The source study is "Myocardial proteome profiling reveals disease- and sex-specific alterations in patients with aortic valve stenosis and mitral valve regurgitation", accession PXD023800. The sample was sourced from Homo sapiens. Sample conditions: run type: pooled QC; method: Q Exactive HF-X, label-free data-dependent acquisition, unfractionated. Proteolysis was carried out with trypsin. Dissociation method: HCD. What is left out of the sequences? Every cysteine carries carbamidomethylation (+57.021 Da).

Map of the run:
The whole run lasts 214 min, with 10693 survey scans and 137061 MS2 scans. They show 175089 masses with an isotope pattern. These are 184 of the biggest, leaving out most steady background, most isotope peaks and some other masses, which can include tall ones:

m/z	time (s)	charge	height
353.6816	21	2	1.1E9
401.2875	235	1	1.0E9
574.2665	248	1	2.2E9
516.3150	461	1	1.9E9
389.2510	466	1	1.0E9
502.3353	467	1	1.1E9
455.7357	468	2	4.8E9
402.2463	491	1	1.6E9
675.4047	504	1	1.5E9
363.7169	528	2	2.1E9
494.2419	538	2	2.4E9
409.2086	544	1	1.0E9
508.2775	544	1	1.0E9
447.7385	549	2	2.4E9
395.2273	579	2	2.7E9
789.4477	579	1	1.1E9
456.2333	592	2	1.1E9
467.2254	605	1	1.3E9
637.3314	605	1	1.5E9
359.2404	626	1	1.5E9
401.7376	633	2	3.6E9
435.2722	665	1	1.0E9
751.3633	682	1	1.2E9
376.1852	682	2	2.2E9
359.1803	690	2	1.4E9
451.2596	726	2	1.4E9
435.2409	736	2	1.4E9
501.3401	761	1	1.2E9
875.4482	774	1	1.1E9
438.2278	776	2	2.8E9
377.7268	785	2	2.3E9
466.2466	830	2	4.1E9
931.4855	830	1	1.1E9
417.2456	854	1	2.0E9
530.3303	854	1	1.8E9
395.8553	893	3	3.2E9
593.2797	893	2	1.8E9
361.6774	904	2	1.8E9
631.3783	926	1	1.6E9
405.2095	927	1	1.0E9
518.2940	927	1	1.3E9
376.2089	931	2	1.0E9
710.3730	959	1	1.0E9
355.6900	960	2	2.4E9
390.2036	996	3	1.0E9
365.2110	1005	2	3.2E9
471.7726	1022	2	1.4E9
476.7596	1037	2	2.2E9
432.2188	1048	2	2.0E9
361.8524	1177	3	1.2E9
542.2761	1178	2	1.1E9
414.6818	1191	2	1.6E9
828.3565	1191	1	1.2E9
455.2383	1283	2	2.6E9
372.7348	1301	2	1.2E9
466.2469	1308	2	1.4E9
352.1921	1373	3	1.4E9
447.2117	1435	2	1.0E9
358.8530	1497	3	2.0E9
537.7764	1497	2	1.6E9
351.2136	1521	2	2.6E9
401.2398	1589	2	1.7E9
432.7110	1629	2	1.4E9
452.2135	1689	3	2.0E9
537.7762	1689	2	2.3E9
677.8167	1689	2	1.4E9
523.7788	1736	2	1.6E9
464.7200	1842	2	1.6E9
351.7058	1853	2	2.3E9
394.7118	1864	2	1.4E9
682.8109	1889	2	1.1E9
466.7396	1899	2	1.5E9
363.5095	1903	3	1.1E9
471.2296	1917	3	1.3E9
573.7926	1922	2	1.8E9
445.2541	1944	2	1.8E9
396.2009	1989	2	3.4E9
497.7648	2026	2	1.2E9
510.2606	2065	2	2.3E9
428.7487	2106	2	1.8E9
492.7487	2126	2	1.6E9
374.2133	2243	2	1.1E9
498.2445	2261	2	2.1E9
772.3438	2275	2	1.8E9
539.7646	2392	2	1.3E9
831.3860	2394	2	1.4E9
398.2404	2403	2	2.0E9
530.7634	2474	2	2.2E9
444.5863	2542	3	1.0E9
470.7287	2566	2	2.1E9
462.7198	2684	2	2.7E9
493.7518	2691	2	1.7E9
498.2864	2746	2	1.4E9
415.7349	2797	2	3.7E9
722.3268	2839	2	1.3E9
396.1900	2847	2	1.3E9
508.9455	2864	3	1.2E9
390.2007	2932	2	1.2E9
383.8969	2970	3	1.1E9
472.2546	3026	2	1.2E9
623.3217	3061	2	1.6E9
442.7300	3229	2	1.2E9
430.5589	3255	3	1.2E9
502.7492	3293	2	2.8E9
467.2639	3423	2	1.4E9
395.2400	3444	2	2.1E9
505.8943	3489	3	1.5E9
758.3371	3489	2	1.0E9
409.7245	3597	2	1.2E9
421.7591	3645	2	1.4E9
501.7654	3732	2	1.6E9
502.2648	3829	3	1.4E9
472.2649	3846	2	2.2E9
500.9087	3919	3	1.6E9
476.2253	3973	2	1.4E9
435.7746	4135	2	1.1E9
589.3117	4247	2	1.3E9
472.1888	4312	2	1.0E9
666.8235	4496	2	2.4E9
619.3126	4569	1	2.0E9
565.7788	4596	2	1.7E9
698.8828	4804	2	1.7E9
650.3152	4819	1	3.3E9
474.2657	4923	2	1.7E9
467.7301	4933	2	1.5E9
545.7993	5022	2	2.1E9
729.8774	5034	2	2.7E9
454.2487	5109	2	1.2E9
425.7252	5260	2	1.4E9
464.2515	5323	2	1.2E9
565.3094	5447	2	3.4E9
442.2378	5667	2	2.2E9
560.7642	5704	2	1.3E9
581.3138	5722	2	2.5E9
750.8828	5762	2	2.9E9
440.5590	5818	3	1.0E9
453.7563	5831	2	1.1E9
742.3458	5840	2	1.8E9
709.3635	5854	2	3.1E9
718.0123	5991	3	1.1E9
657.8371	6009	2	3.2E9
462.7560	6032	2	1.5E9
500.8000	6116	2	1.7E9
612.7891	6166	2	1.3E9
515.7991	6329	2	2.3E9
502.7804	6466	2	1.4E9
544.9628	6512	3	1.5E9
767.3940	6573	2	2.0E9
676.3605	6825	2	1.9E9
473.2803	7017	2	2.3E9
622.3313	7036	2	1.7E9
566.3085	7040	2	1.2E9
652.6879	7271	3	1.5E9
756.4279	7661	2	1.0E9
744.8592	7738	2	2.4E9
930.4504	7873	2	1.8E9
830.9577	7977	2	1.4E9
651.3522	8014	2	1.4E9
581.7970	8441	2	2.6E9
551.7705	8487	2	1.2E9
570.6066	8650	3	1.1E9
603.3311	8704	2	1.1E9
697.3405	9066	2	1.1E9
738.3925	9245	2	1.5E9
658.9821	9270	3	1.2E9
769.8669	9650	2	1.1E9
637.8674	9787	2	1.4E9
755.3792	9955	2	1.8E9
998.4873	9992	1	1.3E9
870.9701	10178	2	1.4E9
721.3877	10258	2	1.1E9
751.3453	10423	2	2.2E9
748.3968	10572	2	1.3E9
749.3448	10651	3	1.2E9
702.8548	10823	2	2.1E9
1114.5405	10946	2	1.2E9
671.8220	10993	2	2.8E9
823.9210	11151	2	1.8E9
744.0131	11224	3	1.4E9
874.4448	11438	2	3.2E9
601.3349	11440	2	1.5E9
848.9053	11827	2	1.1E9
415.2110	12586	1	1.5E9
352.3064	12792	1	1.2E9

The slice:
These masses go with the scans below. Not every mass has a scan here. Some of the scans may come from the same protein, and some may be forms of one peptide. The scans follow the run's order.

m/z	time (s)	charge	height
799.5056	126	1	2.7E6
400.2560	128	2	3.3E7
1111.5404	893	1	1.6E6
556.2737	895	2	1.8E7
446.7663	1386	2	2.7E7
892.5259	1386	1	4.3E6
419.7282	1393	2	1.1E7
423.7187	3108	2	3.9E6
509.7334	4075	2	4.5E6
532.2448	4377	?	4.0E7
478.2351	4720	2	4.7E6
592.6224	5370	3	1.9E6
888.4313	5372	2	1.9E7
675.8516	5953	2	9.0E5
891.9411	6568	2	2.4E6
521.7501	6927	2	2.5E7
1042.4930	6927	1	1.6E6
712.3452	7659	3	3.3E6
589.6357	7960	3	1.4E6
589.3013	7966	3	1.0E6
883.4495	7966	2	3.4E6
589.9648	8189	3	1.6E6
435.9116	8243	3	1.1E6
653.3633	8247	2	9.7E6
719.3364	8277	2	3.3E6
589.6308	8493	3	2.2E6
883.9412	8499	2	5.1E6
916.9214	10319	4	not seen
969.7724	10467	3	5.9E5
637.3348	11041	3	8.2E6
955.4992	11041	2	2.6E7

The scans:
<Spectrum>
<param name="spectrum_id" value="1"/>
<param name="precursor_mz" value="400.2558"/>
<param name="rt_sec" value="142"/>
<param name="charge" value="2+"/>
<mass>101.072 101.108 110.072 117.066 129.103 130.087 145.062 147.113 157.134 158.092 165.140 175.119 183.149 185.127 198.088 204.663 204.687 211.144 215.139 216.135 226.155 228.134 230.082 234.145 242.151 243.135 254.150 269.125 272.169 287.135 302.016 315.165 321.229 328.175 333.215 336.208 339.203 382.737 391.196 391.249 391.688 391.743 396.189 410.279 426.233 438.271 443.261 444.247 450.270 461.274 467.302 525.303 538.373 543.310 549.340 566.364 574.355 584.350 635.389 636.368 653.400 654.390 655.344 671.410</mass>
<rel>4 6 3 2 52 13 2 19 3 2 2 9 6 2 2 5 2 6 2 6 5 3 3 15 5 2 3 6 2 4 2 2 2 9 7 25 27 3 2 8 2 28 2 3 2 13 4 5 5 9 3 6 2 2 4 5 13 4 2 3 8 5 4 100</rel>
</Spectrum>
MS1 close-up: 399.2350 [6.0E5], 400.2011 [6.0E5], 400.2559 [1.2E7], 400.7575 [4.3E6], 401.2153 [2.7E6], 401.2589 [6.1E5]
Assignments: y1 +K at 147.11 | y2 +S at 234.15 | y3 +V at 333.22 | y4 +Q at 461.27 | y5 +L at 574.36 | y6 +P at 671.41 | y6²⁺ at 336.21 | b2 +KP at 226.16 | b4 +LQ at 467.30 | b5 +V at 566.36 | b6 +S at 653.40 | y1-H2O at 129.10 | y1-NH3 at 130.09 | y2-H2O at 216.14 | y4-H2O at 443.26 | y4-NH3 at 444.25 | y6-NH3 at 654.39 | b3-H2O at 321.23 | b4-NH3 at 450.27 | b5-NH3 at 549.34 | b6-H2O at 635.39 | b6-NH3 at 636.37 | a1 at 101.11 | a5 at 538.37 | prec-H2O²⁺ at 391.25 | prec-NH3²⁺ at 391.74 | int. PL-CO at 183.15 | int. PL at 211.14 | int. QV at 228.13 | int. LQ at 242.15 | int. QVS at 315.17 | int. PLQ at 339.20 | int. PLQV at 438.27 | int. PLQVS at 525.30 | Q immonium at 101.07
Assignment: KPLQVSK, very strong, 99%
Source protein: Synaptopodin 2-like protein (SYNPO2L, Q9H987)

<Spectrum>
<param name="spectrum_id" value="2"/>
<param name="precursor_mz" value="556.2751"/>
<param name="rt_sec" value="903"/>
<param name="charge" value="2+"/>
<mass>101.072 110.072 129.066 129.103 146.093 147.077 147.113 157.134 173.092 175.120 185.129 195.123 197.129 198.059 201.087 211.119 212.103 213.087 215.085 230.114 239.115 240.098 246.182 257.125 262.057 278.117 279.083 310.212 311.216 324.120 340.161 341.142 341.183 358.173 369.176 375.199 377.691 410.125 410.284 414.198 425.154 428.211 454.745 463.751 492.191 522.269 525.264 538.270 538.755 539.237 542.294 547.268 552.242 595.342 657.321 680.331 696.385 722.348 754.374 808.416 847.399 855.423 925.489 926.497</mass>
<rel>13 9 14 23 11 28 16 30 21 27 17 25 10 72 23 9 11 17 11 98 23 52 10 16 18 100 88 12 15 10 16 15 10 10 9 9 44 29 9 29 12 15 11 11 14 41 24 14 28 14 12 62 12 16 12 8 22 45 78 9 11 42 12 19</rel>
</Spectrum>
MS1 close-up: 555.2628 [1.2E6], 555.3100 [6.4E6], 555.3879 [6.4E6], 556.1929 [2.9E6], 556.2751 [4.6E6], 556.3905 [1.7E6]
Assignments: y2 +PN at 230.11 | y4 +PS at 414.20 | y5 +K at 542.29 | y6 +D at 657.32 | y7 +P at 754.37 | y7²⁺ at 377.69 | y8 +T at 855.42 | y8²⁺ at 428.21 | b2 +QQ at 257.13 | b3 +T at 358.17 | y2-H2O at 212.10 | y2-NH3 at 213.09 | y5-NH3 at 525.26 | y7-NH3²⁺ at 369.18 | b2-H2O at 239.12 | b2-NH3 at 240.10 | b3-H2O at 340.16 | b5-H2O at 552.24 | b6-H2O at 680.33 | a1 at 101.07 | prec-H2O²⁺ at 547.27 | int. PDK at 341.18
Assignment: QQTPDKPSPN, very strong, 99%
Source protein: Cadherin-13 (CDH13, P55290)

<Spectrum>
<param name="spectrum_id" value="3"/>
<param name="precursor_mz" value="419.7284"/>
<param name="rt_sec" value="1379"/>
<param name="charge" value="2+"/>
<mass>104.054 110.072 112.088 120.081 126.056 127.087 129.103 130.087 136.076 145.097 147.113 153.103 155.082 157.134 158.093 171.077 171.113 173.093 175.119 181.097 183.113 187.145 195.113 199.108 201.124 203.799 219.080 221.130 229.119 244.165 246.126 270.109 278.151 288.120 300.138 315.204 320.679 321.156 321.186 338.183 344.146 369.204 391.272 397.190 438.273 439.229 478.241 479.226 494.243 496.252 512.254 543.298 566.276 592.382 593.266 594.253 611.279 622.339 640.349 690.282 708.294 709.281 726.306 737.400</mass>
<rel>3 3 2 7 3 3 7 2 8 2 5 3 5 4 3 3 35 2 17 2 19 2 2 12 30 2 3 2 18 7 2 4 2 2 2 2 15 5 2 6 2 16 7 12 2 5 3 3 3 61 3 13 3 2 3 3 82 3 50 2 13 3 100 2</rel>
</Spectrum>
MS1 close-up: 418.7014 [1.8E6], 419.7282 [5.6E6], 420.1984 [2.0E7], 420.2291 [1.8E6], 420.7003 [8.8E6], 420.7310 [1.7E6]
Assignments: y1 +K at 147.11 | y2 +P at 244.17 | y3 +A at 315.20 | y5 +PM at 543.30 | y6 +P at 640.35 | y6²⁺ at 320.68 | y7 +P at 737.40 | y7²⁺ at 369.20 | b2 +TP at 199.11 | y1-H2O at 129.10 | y1-NH3 at 130.09 | b2-H2O at 181.10 | b3-H2O at 278.15 | a2 at 171.11 | int. PMA at 300.14 | int. PPMA at 397.19 | int. PPPMA at 494.24 | M immonium at 104.05
Assignment: TPPPMAPK, very strong, 99%
Source protein: Synaptopodin 2-like protein (SYNPO2L, Q9H987)

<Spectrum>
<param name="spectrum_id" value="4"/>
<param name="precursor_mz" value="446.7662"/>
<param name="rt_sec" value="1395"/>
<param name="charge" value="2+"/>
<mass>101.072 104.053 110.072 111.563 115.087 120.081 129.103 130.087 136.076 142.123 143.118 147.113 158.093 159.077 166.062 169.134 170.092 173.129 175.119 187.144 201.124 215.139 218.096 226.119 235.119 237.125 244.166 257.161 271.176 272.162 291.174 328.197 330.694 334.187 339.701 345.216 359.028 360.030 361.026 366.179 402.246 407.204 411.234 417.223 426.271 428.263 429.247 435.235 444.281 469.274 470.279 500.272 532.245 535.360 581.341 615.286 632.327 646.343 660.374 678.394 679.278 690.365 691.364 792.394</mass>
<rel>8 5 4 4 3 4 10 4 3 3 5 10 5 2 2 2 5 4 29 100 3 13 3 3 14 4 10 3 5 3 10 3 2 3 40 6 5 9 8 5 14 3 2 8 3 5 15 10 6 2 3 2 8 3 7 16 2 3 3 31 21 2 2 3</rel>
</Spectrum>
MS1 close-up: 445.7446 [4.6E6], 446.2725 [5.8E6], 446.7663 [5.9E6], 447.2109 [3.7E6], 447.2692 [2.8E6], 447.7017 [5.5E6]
Assignments: y1 +K at 147.11 | y2 +P at 244.17 | y3 +T at 345.22 | y4 +V at 444.28 | y5 +H at 581.34 | y5²⁺ at 291.17 | y6 +P at 678.39 | y6²⁺ at 339.70 | b2 +TL at 215.14 | y1-H2O at 129.10 | y1-NH3 at 130.09 | y4-H2O at 426.27 | y6-H2O²⁺ at 330.69 | a2 at 187.14 | int. VT-CO at 173.13 | int. VT at 201.12 | int. PH at 235.12 | int. PHV at 334.19 | int. PHVT at 435.24 | H immonium at 110.07
Assignment: TLPHVTPK, very strong, 99%
Source protein: Synaptopodin 2-like protein (SYNPO2L, Q9H987)

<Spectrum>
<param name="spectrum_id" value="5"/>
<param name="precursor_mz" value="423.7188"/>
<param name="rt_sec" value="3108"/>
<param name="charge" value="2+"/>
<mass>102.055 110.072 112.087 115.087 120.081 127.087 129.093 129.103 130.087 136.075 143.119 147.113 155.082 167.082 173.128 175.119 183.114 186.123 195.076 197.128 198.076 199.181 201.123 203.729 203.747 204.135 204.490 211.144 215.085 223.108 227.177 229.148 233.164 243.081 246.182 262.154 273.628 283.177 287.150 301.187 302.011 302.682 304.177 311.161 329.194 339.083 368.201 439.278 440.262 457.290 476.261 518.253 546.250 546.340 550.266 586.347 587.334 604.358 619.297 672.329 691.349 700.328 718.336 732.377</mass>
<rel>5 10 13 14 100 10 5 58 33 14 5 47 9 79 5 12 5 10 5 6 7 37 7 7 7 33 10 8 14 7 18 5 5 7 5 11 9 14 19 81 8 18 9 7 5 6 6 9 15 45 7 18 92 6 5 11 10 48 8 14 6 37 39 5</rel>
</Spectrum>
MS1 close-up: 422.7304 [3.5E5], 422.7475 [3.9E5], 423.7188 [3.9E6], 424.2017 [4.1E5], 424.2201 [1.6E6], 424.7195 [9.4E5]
Assignments: y1 +K at 147.11 | y2 +G at 204.14 | y3 +P at 301.19 | y4 +R at 457.29 | y4²⁺ at 229.15 | y5 +F at 604.36 | y5²⁺ at 302.68 | y6²⁺ +M at 368.20 | b2 +[Gln->pyro-Glu]-QM at 243.08 | b4 +FR at 546.25 | b4²⁺ at 273.63 | b6 +PG at 700.33 | y1-H2O at 129.10 | y1-NH3 at 130.09 | y2-H2O at 186.12 | y3-H2O at 283.18 | y4-H2O at 439.28 | y4-NH3 at 440.26 | y5-NH3 at 587.33 | a2 at 215.09 | a4 at 518.25 | a6 at 672.33 | int. PG-CO at 127.09 | int. PG at 155.08 | int. FR at 304.18 | R-NH3 immonium at 112.09 | F immonium at 120.08
Assignment: [Gln->pyro-Glu]-QMFRPGK, very strong, 99%
Source protein: Synaptopodin 2-like protein (SYNPO2L, Q9H987)

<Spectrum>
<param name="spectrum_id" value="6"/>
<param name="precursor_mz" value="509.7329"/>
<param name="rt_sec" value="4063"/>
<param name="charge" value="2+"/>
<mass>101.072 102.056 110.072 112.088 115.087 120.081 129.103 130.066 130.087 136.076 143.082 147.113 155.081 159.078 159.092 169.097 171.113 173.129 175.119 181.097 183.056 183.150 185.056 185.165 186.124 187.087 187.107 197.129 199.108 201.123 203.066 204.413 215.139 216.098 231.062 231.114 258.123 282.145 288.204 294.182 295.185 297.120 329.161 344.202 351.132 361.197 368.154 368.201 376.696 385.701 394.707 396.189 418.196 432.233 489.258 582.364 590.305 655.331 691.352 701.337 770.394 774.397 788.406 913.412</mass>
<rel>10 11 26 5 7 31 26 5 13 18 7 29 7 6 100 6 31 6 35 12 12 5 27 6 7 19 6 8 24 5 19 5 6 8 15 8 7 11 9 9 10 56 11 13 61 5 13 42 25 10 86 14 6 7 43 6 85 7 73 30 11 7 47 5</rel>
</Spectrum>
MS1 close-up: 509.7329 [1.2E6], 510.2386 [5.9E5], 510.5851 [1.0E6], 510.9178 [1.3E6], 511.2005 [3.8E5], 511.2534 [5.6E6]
Assignments: y1 +R at 175.12 | y2 +W at 361.20 | y3 +A at 432.23 | y4 +G at 489.26 | y5 +T at 590.31 | y6 +T at 691.35 | y7 +P at 788.41 | y7²⁺ at 394.71 | b2 +DD at 231.06 | y7-H2O at 770.39 | y7-H2O²⁺ at 385.70 | a2 at 203.07 | int. TG at 159.08 | int. PT-CO at 171.11 | int. PT-H2O at 181.10 | int. PT at 199.11 | int. AW at 258.12 | R-NH3 immonium at 112.09 | W immonium at 159.09
Assignment: DDPTTGAWR, very strong, 99%
Source protein: Cadherin-13 (CDH13, P55290)

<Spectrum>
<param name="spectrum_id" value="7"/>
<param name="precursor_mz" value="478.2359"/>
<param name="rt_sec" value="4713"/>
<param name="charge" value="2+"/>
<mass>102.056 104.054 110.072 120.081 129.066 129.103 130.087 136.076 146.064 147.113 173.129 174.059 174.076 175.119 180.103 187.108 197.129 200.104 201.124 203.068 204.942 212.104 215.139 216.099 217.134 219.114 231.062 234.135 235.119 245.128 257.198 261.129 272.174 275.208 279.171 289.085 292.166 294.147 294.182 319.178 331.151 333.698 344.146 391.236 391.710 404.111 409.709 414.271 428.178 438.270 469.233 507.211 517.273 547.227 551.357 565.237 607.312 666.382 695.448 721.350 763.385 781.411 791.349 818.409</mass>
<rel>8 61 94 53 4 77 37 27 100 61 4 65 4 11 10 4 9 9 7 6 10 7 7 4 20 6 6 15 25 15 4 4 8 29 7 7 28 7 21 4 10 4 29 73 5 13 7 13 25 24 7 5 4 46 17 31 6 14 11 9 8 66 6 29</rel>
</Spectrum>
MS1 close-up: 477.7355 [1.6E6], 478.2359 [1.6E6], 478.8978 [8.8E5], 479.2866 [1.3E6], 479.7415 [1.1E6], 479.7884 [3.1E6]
Assignments: y1 +K at 147.11 | y2 +F at 294.18 | y3 +P at 391.24 | y5 +TD at 607.31 | y6 +N at 721.35 | y7 +P at 818.41 | y7²⁺ at 409.71 | b2 +HP at 235.12 | b5 +NTD at 565.24 | y1-H2O at 129.10 | y1-NH3 at 130.09 | b3-H2O at 331.15 | b5-H2O at 547.23 | b7-H2O at 791.35 | prec-H2O²⁺ at 469.23 | int. PNTD at 428.18 | H immonium at 110.07 | F immonium at 120.08
Assignment: HPNTDPFK, very strong, 99%
Source protein: Cadherin-13 (CDH13, P55290)

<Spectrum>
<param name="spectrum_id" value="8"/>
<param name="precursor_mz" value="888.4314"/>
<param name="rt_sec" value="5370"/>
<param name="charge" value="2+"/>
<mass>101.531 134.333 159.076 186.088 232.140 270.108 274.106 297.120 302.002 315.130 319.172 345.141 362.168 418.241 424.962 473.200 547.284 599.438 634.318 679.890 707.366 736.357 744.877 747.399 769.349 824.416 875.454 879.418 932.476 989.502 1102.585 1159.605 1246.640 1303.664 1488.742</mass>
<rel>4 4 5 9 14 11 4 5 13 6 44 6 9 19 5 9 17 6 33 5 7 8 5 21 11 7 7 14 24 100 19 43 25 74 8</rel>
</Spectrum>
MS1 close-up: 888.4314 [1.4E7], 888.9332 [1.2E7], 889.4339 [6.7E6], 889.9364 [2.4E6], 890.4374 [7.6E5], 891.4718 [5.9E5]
Assignments: y2 +GR at 232.14 | y3 +S at 319.17 | y4 +V at 418.24 | y5 +E at 547.28 | y6 +S at 634.32 | y7 +L at 747.40 | y8 +Q at 875.45 | y9 +G at 932.48 | y10 +G at 989.50 | y11 +L at 1102.59 | y12 +G at 1159.61 | y13 +S at 1246.64 | y14 +G at 1303.66 | y16 +GQ at 1488.74 | y16²⁺ at 744.88 | b2 +AS at 159.08 | b4 +EG at 345.14 | b5 +Q at 473.20 | y16-NH3²⁺ at 736.36 | b3-H2O at 270.11 | b9-H2O at 769.35 | prec-H2O²⁺ at 879.42 | int. GQ at 186.09 | int. EGQ-H2O at 297.12 | int. EGQ at 315.13
Assignment: ASEGQGSGLGGQLSEVSGR, very strong, 99%
Source protein: Synaptopodin 2-like protein (SYNPO2L, Q9H987)

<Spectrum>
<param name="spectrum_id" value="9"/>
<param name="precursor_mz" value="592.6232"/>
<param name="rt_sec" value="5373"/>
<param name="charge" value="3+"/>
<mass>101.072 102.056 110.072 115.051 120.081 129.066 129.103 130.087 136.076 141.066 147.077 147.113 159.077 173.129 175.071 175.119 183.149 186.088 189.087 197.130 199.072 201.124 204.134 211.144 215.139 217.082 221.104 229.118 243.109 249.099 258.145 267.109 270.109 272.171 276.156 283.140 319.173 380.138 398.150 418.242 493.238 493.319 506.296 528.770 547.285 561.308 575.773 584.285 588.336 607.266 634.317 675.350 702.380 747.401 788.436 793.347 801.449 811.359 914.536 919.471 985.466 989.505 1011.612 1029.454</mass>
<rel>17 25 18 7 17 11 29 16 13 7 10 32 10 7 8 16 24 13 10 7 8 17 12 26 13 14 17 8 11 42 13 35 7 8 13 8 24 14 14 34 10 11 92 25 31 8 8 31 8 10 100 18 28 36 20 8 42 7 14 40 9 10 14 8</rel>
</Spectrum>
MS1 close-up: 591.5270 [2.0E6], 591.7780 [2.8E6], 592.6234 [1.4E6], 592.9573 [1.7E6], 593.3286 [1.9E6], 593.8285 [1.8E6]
The same neutral mass as scan 8, at another charge and at about the same time. Recurring here: that scan's b2, y3, y4, y5, y6, y7 and y10.
Assignments: y1 +R at 175.12 | y3 +SG at 319.17 | y4 +V at 418.24 | y5 +E at 547.29 | y6 +S at 634.32 | y7 +L at 747.40 | y10 +GGQ at 989.51 | b2 +AS at 159.08 | b12 at 1029.45 | b2-H2O at 141.07 | b3-H2O at 270.11 | int. GQG at 243.11 | int. SGL at 258.15 | Q immonium at 101.07 | E immonium at 102.06
Assignment: ASEGQGSGLGGQLSEVSGR, strong, 90%
Source protein: Synaptopodin 2-like protein (SYNPO2L, Q9H987)
Apparently also in the isolation window: SSPLVNAALEGK, charge 2, m/z 593.33; its peaks: y1 at 147.11 | b2 at 175.07 | y2 at 204.13 | y6 at 588.34 | y7 at 702.38 | y8 at 801.45 | y9 at 914.54

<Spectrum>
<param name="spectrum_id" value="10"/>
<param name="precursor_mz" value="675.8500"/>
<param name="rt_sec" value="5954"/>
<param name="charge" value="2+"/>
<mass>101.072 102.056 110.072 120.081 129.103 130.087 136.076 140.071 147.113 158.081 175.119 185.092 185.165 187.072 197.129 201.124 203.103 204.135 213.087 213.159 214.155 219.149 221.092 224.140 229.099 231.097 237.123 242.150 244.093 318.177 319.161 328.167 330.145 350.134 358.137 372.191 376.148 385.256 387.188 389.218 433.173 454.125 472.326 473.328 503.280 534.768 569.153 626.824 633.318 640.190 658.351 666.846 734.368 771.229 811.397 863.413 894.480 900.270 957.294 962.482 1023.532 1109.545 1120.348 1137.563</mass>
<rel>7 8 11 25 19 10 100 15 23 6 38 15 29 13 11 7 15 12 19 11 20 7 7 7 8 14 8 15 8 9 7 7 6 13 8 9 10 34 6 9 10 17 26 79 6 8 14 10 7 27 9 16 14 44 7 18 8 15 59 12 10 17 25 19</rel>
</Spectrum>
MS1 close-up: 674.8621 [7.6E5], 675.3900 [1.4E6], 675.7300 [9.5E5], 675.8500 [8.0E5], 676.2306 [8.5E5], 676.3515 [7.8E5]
Assignments: y1 +K at 147.11 | y2 +G at 204.14 | y3 +N at 318.18 | y6 +TDV at 633.32 | y7 +T at 734.37 | y8 +E at 863.41 | y9 +V at 962.48 | y10 +F at 1109.55 | b2 +QL at 242.15 | b3 +F at 389.22 | y1-H2O at 129.10 | y1-NH3 at 130.09 | b2-H2O at 224.14 | b3-NH3 at 372.19 | a1 at 101.07 | a2 at 214.16 | prec-H2O²⁺ at 666.85 | E immonium at 102.06 | F immonium at 120.08
Assignment: QLFVETTDVNGK, very strong, 99%
Source protein: Cadherin-13 (CDH13, P55290)

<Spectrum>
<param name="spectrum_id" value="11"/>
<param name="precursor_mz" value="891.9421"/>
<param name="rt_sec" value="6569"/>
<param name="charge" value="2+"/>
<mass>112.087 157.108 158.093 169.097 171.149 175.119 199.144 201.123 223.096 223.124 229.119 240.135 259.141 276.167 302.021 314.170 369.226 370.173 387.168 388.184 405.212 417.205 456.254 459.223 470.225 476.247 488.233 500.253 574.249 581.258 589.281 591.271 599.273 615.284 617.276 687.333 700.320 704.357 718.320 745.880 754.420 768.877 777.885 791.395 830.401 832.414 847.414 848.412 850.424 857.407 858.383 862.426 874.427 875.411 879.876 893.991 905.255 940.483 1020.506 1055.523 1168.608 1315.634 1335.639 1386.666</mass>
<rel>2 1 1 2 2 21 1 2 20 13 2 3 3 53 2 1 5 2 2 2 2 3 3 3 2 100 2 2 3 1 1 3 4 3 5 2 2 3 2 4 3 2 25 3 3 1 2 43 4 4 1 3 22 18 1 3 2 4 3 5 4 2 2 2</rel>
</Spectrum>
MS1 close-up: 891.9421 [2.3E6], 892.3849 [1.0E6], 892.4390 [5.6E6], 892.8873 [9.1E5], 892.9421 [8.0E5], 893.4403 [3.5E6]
Assignments: y1 +R at 175.12 | y3 +PP at 369.23 | y4 +S at 456.25 | y7 +GLQ at 754.42 | y9 +GE at 940.48 | y10 +N[Deamidated] at 1055.52 | y11 +L at 1168.61 | y12 +M[Oxidation] at 1315.63 | y13 +A at 1386.67 | y15²⁺ +PA at 777.89 | b2 +VE at 229.12 | b6 at 615.28 | y1-H2O at 157.11 | y1-NH3 at 158.09 | y15-CH4SO²⁺ at 745.88 | y15-H2O²⁺ at 768.88 | a2 at 201.12 | R-NH3 immonium at 112.09
Assignment: VEPAAM[Oxidation]LN[Deamidated]GEGLQSPPR, very strong, 99%
Source protein: Synaptopodin 2-like protein (SYNPO2L, Q9H987)

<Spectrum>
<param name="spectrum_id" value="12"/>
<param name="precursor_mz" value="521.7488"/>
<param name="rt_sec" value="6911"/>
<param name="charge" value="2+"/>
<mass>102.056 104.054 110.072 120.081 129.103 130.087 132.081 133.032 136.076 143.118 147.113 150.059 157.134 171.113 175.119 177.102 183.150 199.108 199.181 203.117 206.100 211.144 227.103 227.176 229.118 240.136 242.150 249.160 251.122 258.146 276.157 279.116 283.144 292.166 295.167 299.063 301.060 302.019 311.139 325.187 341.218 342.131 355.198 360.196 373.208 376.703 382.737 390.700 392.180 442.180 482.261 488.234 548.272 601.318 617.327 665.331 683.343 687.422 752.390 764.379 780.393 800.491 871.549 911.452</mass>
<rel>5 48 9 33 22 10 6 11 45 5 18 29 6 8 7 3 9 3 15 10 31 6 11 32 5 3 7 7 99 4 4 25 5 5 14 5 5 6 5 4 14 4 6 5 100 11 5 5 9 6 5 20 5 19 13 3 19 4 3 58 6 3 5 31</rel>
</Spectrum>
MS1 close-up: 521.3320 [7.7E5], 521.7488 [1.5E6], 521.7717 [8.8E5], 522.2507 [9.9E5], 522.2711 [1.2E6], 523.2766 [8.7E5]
Assignments: y1 +K at 147.11 | y2 +E at 276.16 | y3 +P at 373.21 | y4 +D at 488.23 | y5 +I at 601.32 | y6 +Y at 764.38 | y7 +F at 911.45 | b2 +MF at 279.12 | b3 +Y at 442.18 | y1-H2O at 129.10 | y1-NH3 at 130.09 | y2-H2O at 258.15 | y3-H2O at 355.20 | a2 at 251.12 | int. PE-CO at 199.11 | int. PE at 227.10 | int. ID at 229.12 | int. FY-CO at 283.14 | int. FY at 311.14 | int. DPE at 342.13 | int. YID at 392.18 | E immonium at 102.06 | M immonium at 104.05 | F immonium at 120.08 | Y immonium at 136.08
Assignment: MFYIDPEK, very strong, 99%
Source protein: Cadherin-13 (CDH13, P55290)

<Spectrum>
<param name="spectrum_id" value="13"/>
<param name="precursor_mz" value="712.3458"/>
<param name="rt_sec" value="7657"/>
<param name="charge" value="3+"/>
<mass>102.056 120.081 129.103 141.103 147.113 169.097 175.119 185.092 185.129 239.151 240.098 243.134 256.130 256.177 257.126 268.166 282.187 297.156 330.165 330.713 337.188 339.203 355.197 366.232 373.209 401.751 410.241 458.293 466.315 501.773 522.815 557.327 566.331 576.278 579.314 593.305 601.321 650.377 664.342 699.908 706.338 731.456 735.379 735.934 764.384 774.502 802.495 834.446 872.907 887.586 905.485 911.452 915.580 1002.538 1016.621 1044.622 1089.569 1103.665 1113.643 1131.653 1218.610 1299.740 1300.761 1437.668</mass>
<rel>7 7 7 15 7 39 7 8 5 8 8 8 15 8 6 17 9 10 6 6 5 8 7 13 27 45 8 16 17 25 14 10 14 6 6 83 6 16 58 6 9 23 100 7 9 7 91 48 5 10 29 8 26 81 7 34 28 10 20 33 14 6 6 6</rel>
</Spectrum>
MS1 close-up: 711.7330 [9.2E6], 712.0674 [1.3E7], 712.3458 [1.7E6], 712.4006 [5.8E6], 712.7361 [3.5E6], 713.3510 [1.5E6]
Against scan 12, this peptide measures about 1092.53 Da heavier. Shared peaks include scan 12's y1, y3, y5, y6 and y7.
Assignments: y1 +K at 147.11 | y3 +PE at 373.21 | y5 +ID at 601.32 | y6 +Y at 764.38 | y7 +F at 911.45 | y12 at 1437.67 | b2 +QQ at 257.13 | y1-H2O at 129.10 | y3-H2O at 355.20 | b2-NH3 at 240.10 | b15-H2O²⁺ at 872.91 | prec-H2O³⁺ at 706.34 | E immonium at 102.06 | F immonium at 120.08
Assignment: QQTPDKPSPNMFYIDPEK, strong, 90%
Source protein: Cadherin-13 (CDH13, P55290)

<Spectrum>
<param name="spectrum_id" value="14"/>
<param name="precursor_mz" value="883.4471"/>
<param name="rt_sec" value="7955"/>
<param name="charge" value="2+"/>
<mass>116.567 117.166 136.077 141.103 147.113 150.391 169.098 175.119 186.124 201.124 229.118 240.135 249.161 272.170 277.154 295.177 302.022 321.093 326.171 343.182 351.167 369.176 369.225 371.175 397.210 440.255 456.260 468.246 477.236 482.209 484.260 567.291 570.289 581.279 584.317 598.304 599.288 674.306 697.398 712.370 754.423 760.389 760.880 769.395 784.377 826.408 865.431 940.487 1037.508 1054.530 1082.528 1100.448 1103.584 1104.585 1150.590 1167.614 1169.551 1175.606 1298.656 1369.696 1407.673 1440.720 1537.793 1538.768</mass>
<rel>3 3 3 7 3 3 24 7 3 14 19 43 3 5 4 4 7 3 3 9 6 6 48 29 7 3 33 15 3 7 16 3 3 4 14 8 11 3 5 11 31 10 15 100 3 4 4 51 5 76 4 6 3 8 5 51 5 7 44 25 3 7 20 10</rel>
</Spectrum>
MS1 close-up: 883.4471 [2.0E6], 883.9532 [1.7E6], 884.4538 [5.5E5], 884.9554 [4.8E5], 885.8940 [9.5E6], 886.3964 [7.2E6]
Relative to scan 11, this peptide measures about 16.99 Da lighter. The peaks in common include scan 11's b2, y1, y3, y4, y7 and y9. Shifted by that mass, divided by the ion's charge: scan 11's y12 to 1298.66, y13 to 1369.70, y15²⁺ to 769.40.
Assignments: y1 +R at 175.12 | y2 +P at 272.17 | y3 +P at 369.23 | y4 +S at 456.26 | y5 +Q at 584.32 | y6 +L at 697.40 | y7 +G at 754.42 | y9 +GE at 940.49 | y10 +N at 1054.53 | y11 +L at 1167.61 | y12 +M at 1298.66 | y13 +A at 1369.70 | y14 +A at 1440.72 | y15 +P at 1537.79 | y15²⁺ at 769.40 | b2 +VE at 229.12 | b3 +P at 326.17 | b4 +A at 397.21 | b5 +A at 468.25 | b6 +M at 599.29 | b7 +L at 712.37 | b8 +N at 826.41 | y5-NH3 at 567.29 | y10-NH3 at 1037.51 | y11-NH3 at 1150.59 | y15-H2O²⁺ at 760.39 | y15-NH3²⁺ at 760.88 | b6-H2O at 581.28 | b9-H2O at 865.43 | a2 at 201.12 | int. PA-CO at 141.10 | int. PA at 169.10 | int. PAA at 240.14 | int. EPAA at 369.18 | int. PAAM at 371.18 | int. PAAML at 484.26 | int. PAAMLN at 598.30
Assignment: VEPAAMLNGEGLQSPPR, very strong, 99%
Source protein: Synaptopodin 2-like protein (SYNPO2L, Q9H987)

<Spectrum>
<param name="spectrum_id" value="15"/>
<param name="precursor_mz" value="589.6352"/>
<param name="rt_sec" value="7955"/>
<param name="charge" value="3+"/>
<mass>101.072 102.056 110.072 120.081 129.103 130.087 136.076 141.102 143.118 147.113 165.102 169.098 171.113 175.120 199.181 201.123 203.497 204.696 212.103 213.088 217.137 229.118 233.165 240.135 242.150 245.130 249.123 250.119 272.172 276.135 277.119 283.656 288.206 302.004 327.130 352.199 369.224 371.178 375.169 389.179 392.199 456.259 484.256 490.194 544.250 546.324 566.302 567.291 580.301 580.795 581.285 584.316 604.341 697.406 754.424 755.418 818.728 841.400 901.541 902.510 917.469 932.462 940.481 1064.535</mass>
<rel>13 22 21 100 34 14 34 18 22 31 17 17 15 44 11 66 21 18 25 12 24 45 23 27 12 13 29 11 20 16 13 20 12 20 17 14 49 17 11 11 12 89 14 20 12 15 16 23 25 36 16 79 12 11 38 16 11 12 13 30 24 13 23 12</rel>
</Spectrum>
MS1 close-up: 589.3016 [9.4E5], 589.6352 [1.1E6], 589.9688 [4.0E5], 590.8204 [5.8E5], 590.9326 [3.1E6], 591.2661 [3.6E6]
Assignments: y1 +R at 175.12 | y2 +P at 272.17 | y3 +P at 369.22 | y4 +S at 456.26 | y5 +Q at 584.32 | y6 +L at 697.41 | y7 +G at 754.42 | y9 +GE at 940.48 | b2 +VE at 229.12 | y3-NH3 at 352.20 | y5-H2O at 566.30 | y5-NH3 at 567.29 | y5-H2O²⁺ at 283.66 | b6-H2O at 581.29 | a2 at 201.12 | int. PAA at 240.14 | int. PAAM at 371.18 | Q immonium at 101.07 | E immonium at 102.06
Assignment: VEPAAMLNGEGLQSPPR selected as M+1, strong, 85%; alternatively VEPAAMLN[Deamidated]GEGLQSPPR, very weak, 10%
Source protein: Synaptopodin 2-like protein (SYNPO2L, Q9H987)

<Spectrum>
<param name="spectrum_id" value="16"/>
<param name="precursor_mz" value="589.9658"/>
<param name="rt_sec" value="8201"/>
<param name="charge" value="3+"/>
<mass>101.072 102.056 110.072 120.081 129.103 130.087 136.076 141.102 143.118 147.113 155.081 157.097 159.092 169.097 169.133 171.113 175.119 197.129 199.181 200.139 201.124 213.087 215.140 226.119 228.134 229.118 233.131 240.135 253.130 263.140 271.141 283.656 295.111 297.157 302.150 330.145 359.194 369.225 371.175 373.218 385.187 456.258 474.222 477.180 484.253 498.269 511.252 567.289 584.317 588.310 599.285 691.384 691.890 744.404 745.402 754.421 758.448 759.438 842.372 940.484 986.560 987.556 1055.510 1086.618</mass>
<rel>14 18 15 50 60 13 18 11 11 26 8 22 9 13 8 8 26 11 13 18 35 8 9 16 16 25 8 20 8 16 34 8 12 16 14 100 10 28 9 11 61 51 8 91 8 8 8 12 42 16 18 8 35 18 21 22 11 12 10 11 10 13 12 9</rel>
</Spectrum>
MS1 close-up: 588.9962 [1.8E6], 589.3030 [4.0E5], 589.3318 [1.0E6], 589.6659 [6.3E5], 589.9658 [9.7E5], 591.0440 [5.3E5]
Assignments: y1 +R at 175.12 | y3 +PP at 369.23 | y4 +S at 456.26 | y5 +Q at 584.32 | y7 +GL at 754.42 | y9 +GE at 940.48 | y10 +N[Deamidated] at 1055.51 | b2 +VE at 229.12 | b6 at 599.29 | y5-NH3 at 567.29 | y5-H2O²⁺ at 283.66 | a2 at 201.12 | int. PAA at 240.14 | int. PAAM at 371.18 | Q immonium at 101.07 | E immonium at 102.06
Assignment: VEPAAMLN[Deamidated]GEGLQSPPR selected as M+1, strong, 90%
Source protein: Synaptopodin 2-like protein (SYNPO2L, Q9H987)

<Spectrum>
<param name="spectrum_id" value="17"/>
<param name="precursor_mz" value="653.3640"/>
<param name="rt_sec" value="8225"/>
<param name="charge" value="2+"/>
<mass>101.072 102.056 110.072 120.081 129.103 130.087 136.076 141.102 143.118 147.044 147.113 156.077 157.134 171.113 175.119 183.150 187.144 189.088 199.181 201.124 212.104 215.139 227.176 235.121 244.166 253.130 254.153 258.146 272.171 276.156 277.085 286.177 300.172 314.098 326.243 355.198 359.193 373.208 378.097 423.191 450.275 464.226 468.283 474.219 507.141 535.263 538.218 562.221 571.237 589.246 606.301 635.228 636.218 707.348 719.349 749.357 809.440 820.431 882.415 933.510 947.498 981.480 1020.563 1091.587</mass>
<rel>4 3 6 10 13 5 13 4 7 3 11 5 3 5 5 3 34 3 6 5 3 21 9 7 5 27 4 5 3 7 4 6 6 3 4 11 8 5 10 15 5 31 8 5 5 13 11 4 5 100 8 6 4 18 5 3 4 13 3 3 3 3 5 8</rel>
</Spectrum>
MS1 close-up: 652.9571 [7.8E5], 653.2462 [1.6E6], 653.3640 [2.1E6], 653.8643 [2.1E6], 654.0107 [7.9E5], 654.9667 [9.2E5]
Assignments: y1 +H at 156.08 | y2 +P at 253.13 | y4 +PN at 464.23 | y5 +A at 535.26 | y6 +A at 606.30 | y7 +T at 707.35 | y8 +L at 820.43 | y9 +L at 933.51 | y11 +AS at 1091.59 | b2 +TI at 215.14 | b3 +A at 286.18 | b4 +S at 373.21 | y2-H2O at 235.12 | b4-H2O at 355.20 | b5-H2O at 468.28 | a2 at 187.14 | H immonium at 110.07
Assignment: TIASLLTAAPNPH, very strong, 99%
Source protein: Synaptopodin 2-like protein (SYNPO2L, Q9H987)

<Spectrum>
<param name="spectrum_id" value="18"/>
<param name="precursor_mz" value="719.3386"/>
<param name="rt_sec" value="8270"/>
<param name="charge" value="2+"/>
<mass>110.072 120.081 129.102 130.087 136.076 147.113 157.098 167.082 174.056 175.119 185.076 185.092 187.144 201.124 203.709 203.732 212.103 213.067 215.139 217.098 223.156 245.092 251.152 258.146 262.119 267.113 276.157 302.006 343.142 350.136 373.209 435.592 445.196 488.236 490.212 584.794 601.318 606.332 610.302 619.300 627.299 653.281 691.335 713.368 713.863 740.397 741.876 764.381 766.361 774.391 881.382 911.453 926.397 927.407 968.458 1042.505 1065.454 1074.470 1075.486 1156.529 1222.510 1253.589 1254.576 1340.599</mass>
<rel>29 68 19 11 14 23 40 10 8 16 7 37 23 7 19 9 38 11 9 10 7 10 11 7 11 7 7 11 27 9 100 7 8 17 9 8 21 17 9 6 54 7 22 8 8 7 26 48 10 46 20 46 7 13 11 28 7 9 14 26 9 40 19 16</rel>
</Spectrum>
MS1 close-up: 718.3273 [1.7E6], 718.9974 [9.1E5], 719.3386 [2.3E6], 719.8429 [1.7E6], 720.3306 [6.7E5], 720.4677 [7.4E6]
Compared with scan 12, the neutral mass is about 395.18 Da heavier. The peaks in common include scan 12's y1, y2, y3, y4, y5, y6 and y7.
Assignments: y1 +K at 147.11 | y2 +E at 276.16 | y3 +P at 373.21 | y4 +D at 488.24 | y5 +I at 601.32 | y6 +Y at 764.38 | y7 +F at 911.45 | y8 +M at 1042.51 | y9 +N at 1156.53 | y10 +P at 1253.59 | y10²⁺ at 627.30 | b2 +PS at 185.09 | y1-H2O at 129.10 | y1-NH3 at 130.09 | y2-H2O at 258.15 | b2-H2O at 167.08 | a2 at 157.10 | int. PN at 212.10 | int. PNM at 343.14 | int. PNMF at 490.21 | int. PNMFYI at 766.36 | F immonium at 120.08 | Y immonium at 136.08
Assignment: PSPNMFYIDPEK, very strong, 99%
Source protein: Cadherin-13 (CDH13, P55290)

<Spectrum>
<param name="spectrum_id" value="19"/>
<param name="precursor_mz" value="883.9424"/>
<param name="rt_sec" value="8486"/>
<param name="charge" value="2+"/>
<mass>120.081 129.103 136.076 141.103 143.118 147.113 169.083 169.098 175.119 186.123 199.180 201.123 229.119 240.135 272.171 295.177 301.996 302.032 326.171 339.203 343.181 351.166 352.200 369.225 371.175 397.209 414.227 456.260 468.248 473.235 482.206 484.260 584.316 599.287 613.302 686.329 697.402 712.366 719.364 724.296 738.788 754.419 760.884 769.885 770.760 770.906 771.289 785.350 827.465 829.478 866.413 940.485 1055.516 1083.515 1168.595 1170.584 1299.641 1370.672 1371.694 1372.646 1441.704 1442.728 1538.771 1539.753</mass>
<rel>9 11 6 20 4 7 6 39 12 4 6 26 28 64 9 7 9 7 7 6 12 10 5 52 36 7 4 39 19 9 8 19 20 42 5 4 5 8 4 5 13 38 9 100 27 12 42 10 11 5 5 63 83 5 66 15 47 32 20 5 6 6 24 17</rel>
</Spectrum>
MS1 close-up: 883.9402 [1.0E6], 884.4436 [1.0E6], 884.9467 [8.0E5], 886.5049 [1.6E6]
Against scan 14, the neutral mass is about 0.99 Da heavier. Recurring here: that scan's y1, y2, y3, y4, y5, y6, y7 and y9. Shifted by that mass: that scan's y10 to 1055.52, y11 to 1168.60, y12 to 1299.64, y13 to 1370.67, y14 to 1441.70.
Assignments: y1 +R at 175.12 | y2 +P at 272.17 | y3 +P at 369.23 | y4 +S at 456.26 | y5 +Q at 584.32 | y6 +L at 697.40 | y7 +G at 754.42 | y9 +GE at 940.49 | y10 +N[Deamidated] at 1055.52 | y11 +L at 1168.60 | y12 +M at 1299.64 | y13 +A at 1370.67 | y14 +A at 1441.70 | y15 +P at 1538.77 | y15²⁺ at 769.89 | b2 +VE at 229.12 | b3 +P at 326.17 | b4 +A at 397.21 | b5 +A at 468.25 | b6 +M at 599.29 | b7 +L at 712.37 | y3-NH3 at 352.20 | y15-H2O²⁺ at 760.88 | b9-H2O at 866.41 | a2 at 201.12 | int. PA-CO at 141.10 | int. PA at 169.10 | int. PAA at 240.14 | int. PAAM at 371.18 | int. PAAML at 484.26
Assignment: VEPAAMLN[Deamidated]GEGLQSPPR, very strong, 99%
Source protein: Synaptopodin 2-like protein (SYNPO2L, Q9H987)

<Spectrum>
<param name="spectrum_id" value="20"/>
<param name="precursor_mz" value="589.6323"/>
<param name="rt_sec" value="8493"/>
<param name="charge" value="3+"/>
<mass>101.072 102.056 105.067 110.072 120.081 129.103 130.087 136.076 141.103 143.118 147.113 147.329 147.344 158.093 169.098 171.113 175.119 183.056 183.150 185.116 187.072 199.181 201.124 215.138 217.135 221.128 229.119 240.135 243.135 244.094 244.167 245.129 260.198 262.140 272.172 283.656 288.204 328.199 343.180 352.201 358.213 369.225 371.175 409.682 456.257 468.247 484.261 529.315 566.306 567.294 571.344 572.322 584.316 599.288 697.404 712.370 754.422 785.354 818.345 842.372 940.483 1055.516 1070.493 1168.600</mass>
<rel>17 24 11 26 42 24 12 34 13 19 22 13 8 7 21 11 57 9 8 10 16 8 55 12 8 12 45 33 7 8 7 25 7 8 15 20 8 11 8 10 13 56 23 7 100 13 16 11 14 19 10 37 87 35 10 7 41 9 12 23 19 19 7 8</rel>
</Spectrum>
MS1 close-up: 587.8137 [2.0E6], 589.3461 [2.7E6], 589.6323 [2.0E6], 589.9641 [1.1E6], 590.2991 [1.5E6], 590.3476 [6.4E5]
Same neutral mass as scan 19, in a different charge state and at about the same time. Recurring here: scan 19's y3, y4, y5, y6, y7, y9, y10 and y11.
Assignments: y1 +R at 175.12 | y2 +P at 272.17 | y3 +P at 369.23 | y3²⁺ at 185.12 | y4 +S at 456.26 | y5 +Q at 584.32 | y6 +L at 697.40 | y7 +G at 754.42 | y9 +GE at 940.48 | y10 +N[Deamidated] at 1055.52 | y11 +L at 1168.60 | b2 +VE at 229.12 | b5 +PAA at 468.25 | b6 +M at 599.29 | b7 +L at 712.37 | b11 at 1070.49 | y1-NH3 at 158.09 | y3-NH3 at 352.20 | y5-H2O at 566.31 | y5-NH3 at 567.29 | y5-H2O²⁺ at 283.66 | a2 at 201.12 | int. PA-CO at 141.10 | int. GL-CO at 143.12 | int. PA at 169.10 | int. GL at 171.11 | int. GE at 187.07 | int. PAA at 240.14 | int. GEG at 244.09 | int. PAAM at 371.18 | int. PAAML at 484.26 | Q immonium at 101.07 | E immonium at 102.06
Assignment: VEPAAMLN[Deamidated]GEGLQSPPR, very strong, 99%
Source protein: Synaptopodin 2-like protein (SYNPO2L, Q9H987)

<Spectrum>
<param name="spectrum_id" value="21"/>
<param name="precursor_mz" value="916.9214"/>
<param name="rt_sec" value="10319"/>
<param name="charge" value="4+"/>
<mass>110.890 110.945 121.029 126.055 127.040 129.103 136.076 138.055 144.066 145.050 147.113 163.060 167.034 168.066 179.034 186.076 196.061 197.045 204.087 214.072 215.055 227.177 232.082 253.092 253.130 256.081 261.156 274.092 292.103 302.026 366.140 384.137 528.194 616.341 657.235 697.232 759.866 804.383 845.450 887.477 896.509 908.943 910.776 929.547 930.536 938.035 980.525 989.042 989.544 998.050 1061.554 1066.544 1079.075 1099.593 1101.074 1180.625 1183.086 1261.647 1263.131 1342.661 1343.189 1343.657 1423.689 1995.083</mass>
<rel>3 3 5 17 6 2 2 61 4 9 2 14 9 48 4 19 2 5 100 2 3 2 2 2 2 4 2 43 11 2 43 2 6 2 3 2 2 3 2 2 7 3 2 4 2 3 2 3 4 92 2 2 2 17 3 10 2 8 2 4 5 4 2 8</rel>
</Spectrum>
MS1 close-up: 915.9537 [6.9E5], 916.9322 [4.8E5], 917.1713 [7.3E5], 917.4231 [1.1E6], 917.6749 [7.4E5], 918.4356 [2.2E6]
Assignments: y1 +K at 147.11 | y2 +N at 261.16 | y5 +QNL at 616.34 | y8 +SLL at 929.55 | y1-H2O at 129.10 | b8-H2O at 845.45 | oxonium HexNAc fragment at 138.06 | oxonium HexNAc fragment at 144.07 | oxonium HexNAc-2H2O at 168.07 | oxonium HexNAc-H2O at 186.08 | oxonium HexNAc at 204.09 | oxonium NeuAc-H2O at 274.09 | oxonium NeuAc at 292.10 | oxonium HexHexNAc at 366.14 | oxonium Hex2HexNAc at 528.19 | oxonium HexHexNAcNeuAc at 657.24 | Y0²⁺ at 896.51 | Y1²⁺ at 998.05 | Y2²⁺ at 1099.59 | Y3²⁺ at 1180.63 | Y4²⁺ at 1261.65 | Y5²⁺ at 1342.66 | Y1 at 1995.08 | int. LL at 227.18
Assignment: IN[Glycan:HexNAc3Hex6NeuAc1]NTHALVSLLQNLNK, strong, 90%
Source protein: Cadherin-13 (CDH13, P55290)

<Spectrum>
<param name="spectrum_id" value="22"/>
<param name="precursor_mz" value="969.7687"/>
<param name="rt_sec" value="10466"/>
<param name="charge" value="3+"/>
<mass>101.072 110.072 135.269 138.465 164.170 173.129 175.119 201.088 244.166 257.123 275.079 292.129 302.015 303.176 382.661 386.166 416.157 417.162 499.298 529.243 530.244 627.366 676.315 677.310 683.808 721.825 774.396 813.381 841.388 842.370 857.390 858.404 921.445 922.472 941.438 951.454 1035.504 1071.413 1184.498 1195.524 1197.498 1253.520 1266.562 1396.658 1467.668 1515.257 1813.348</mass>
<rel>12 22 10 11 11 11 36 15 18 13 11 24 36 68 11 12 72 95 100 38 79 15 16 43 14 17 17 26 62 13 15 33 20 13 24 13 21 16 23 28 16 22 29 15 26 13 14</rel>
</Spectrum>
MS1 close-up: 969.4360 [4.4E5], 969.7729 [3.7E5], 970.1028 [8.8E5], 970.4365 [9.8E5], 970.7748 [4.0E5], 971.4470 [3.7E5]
Assignments: y1 +R at 175.12 | y3 +GA at 303.18 | y5 +PV at 499.30 | y6 +Q at 627.37 | y7 +M[Oxidation] at 774.40 | y8 +F at 921.45 | y9 +N at 1035.50 | y10 +C at 1195.52 | y11 +A at 1266.56 | b4 at 257.12 | b5 +E at 386.17 | b12 at 1071.41 | b13 +L at 1184.50 | b14-H2O at 1253.52 | a2 at 101.07
Assignment: AGGAESGPEEDALSLGAEACNFM[Oxidation]QPVGAR, strong, 90%
Source protein: Synaptopodin 2-like protein (SYNPO2L, Q9H987)

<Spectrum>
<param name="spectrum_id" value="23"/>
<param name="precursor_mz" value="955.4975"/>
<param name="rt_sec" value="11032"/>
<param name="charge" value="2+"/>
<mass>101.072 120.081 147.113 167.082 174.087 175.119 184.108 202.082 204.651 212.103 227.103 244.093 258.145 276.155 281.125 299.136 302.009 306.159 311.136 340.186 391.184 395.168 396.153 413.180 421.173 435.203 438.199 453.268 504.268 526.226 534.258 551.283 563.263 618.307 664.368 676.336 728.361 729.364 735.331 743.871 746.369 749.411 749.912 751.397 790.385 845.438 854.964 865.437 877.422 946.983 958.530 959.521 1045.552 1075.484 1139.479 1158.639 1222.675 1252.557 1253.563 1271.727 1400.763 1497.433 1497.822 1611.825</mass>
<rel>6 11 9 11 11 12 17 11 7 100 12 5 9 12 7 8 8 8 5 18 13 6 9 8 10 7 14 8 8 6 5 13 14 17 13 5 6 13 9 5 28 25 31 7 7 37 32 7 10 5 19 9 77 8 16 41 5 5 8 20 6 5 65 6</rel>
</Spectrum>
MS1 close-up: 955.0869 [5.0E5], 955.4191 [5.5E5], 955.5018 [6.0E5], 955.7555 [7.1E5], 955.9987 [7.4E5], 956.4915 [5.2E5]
Assignments: y1 +K at 147.11 | y2 +E at 276.16 | y3 +D at 391.18 | y4 +L at 504.27 | y5 +N at 618.31 | y6 +Q at 746.37 | y7 +V at 845.44 | y8 +L at 958.53 | y9 +S at 1045.55 | y10 +L at 1158.64 | y11 +L at 1271.73 | y12 +E at 1400.76 | y13 +P at 1497.82 | y13²⁺ at 749.41 | y15²⁺ +PN at 854.96 | b2 +NS at 202.08 | b3 +P at 299.14 | b4 +N at 413.18 | b8 at 865.44 | y2-H2O at 258.15 | y6-H2O at 728.36 | b3-H2O at 281.13 | b4-H2O at 395.17 | b4-NH3 at 396.15 | b7-NH3 at 735.33 | a2 at 174.09 | prec-NH3²⁺ at 946.98 | int. PN-CO at 184.11 | int. PN at 212.10 | int. PE at 227.10 | int. PEL at 340.19 | int. PNPE at 438.20 | int. PELL at 453.27 | int. PNPEL at 551.28 | int. PNPELL at 664.37 | Q immonium at 101.07 | y13²⁺ M+1 at 749.91
Assignment: NSPNPELLSLVQNLDEK, very strong, 99%
Source protein: Synaptopodin 2-like protein (SYNPO2L, Q9H987)

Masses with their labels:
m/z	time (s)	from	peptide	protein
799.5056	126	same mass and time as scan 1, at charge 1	KPLQVSK	SYNPO2L
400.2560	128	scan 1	KPLQVSK	SYNPO2L
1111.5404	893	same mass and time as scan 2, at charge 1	QQTPDKPSPN	CDH13
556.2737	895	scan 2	QQTPDKPSPN	CDH13
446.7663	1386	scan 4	TLPHVTPK	SYNPO2L
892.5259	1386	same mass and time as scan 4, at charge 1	TLPHVTPK	SYNPO2L
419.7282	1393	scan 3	TPPPMAPK	SYNPO2L
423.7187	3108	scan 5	[Gln->pyro-Glu]-QMFRPGK	SYNPO2L
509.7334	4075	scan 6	DDPTTGAWR	CDH13
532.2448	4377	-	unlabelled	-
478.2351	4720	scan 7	HPNTDPFK	CDH13
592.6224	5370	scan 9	ASEGQGSGLGGQLSEVSGR	SYNPO2L
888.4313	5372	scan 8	ASEGQGSGLGGQLSEVSGR	SYNPO2L
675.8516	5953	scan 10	QLFVETTDVNGK	CDH13
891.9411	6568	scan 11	VEPAAM[Oxidation]LN[Deamidated]GEGLQSPPR	SYNPO2L
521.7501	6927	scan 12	MFYIDPEK	CDH13
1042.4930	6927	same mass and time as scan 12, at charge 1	MFYIDPEK	CDH13
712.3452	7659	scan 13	QQTPDKPSPNMFYIDPEK	CDH13
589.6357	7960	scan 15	VEPAAMLNGEGLQSPPR selected as M+1	SYNPO2L
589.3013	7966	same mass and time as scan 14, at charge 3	VEPAAMLNGEGLQSPPR	SYNPO2L
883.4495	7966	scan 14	VEPAAMLNGEGLQSPPR	SYNPO2L
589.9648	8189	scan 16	VEPAAMLN[Deamidated]GEGLQSPPR selected as M+1	SYNPO2L
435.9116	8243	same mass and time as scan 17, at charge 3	TIASLLTAAPNPH	SYNPO2L
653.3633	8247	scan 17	TIASLLTAAPNPH	SYNPO2L
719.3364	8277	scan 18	PSPNMFYIDPEK	CDH13
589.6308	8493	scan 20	VEPAAMLN[Deamidated]GEGLQSPPR	SYNPO2L
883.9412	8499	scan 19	VEPAAMLN[Deamidated]GEGLQSPPR	SYNPO2L
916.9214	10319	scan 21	IN[Glycan:HexNAc3Hex6NeuAc1]NTHALVSLLQNLNK	CDH13
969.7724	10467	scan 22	AGGAESGPEEDALSLGAEACNFM[Oxidation]QPVGAR	SYNPO2L
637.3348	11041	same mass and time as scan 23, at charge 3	NSPNPELLSLVQNLDEK	SYNPO2L
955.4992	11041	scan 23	NSPNPELLSLVQNLDEK	SYNPO2L

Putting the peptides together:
- Scans 1, 3, 4, 5, 8, 9, 11, 14, 15, 16, 17, 19, 20, 22 and 23: 9 peptides of Synaptopodin 2-like protein (SYNPO2L, Q9H987). These scans cover residues 29-35, 279-291, 368-386, 408-424, 635-641, 646-662, 665-693 and 697-712 of its 977 residues.
- Scans 2, 6, 7, 10, 12, 13, 18 and 21: 8 peptides of Cadherin-13 (CDH13, P55290). These scans cover residues 212-223, 288-305, 389-397, 612-619 and 637-652 of its 713 residues.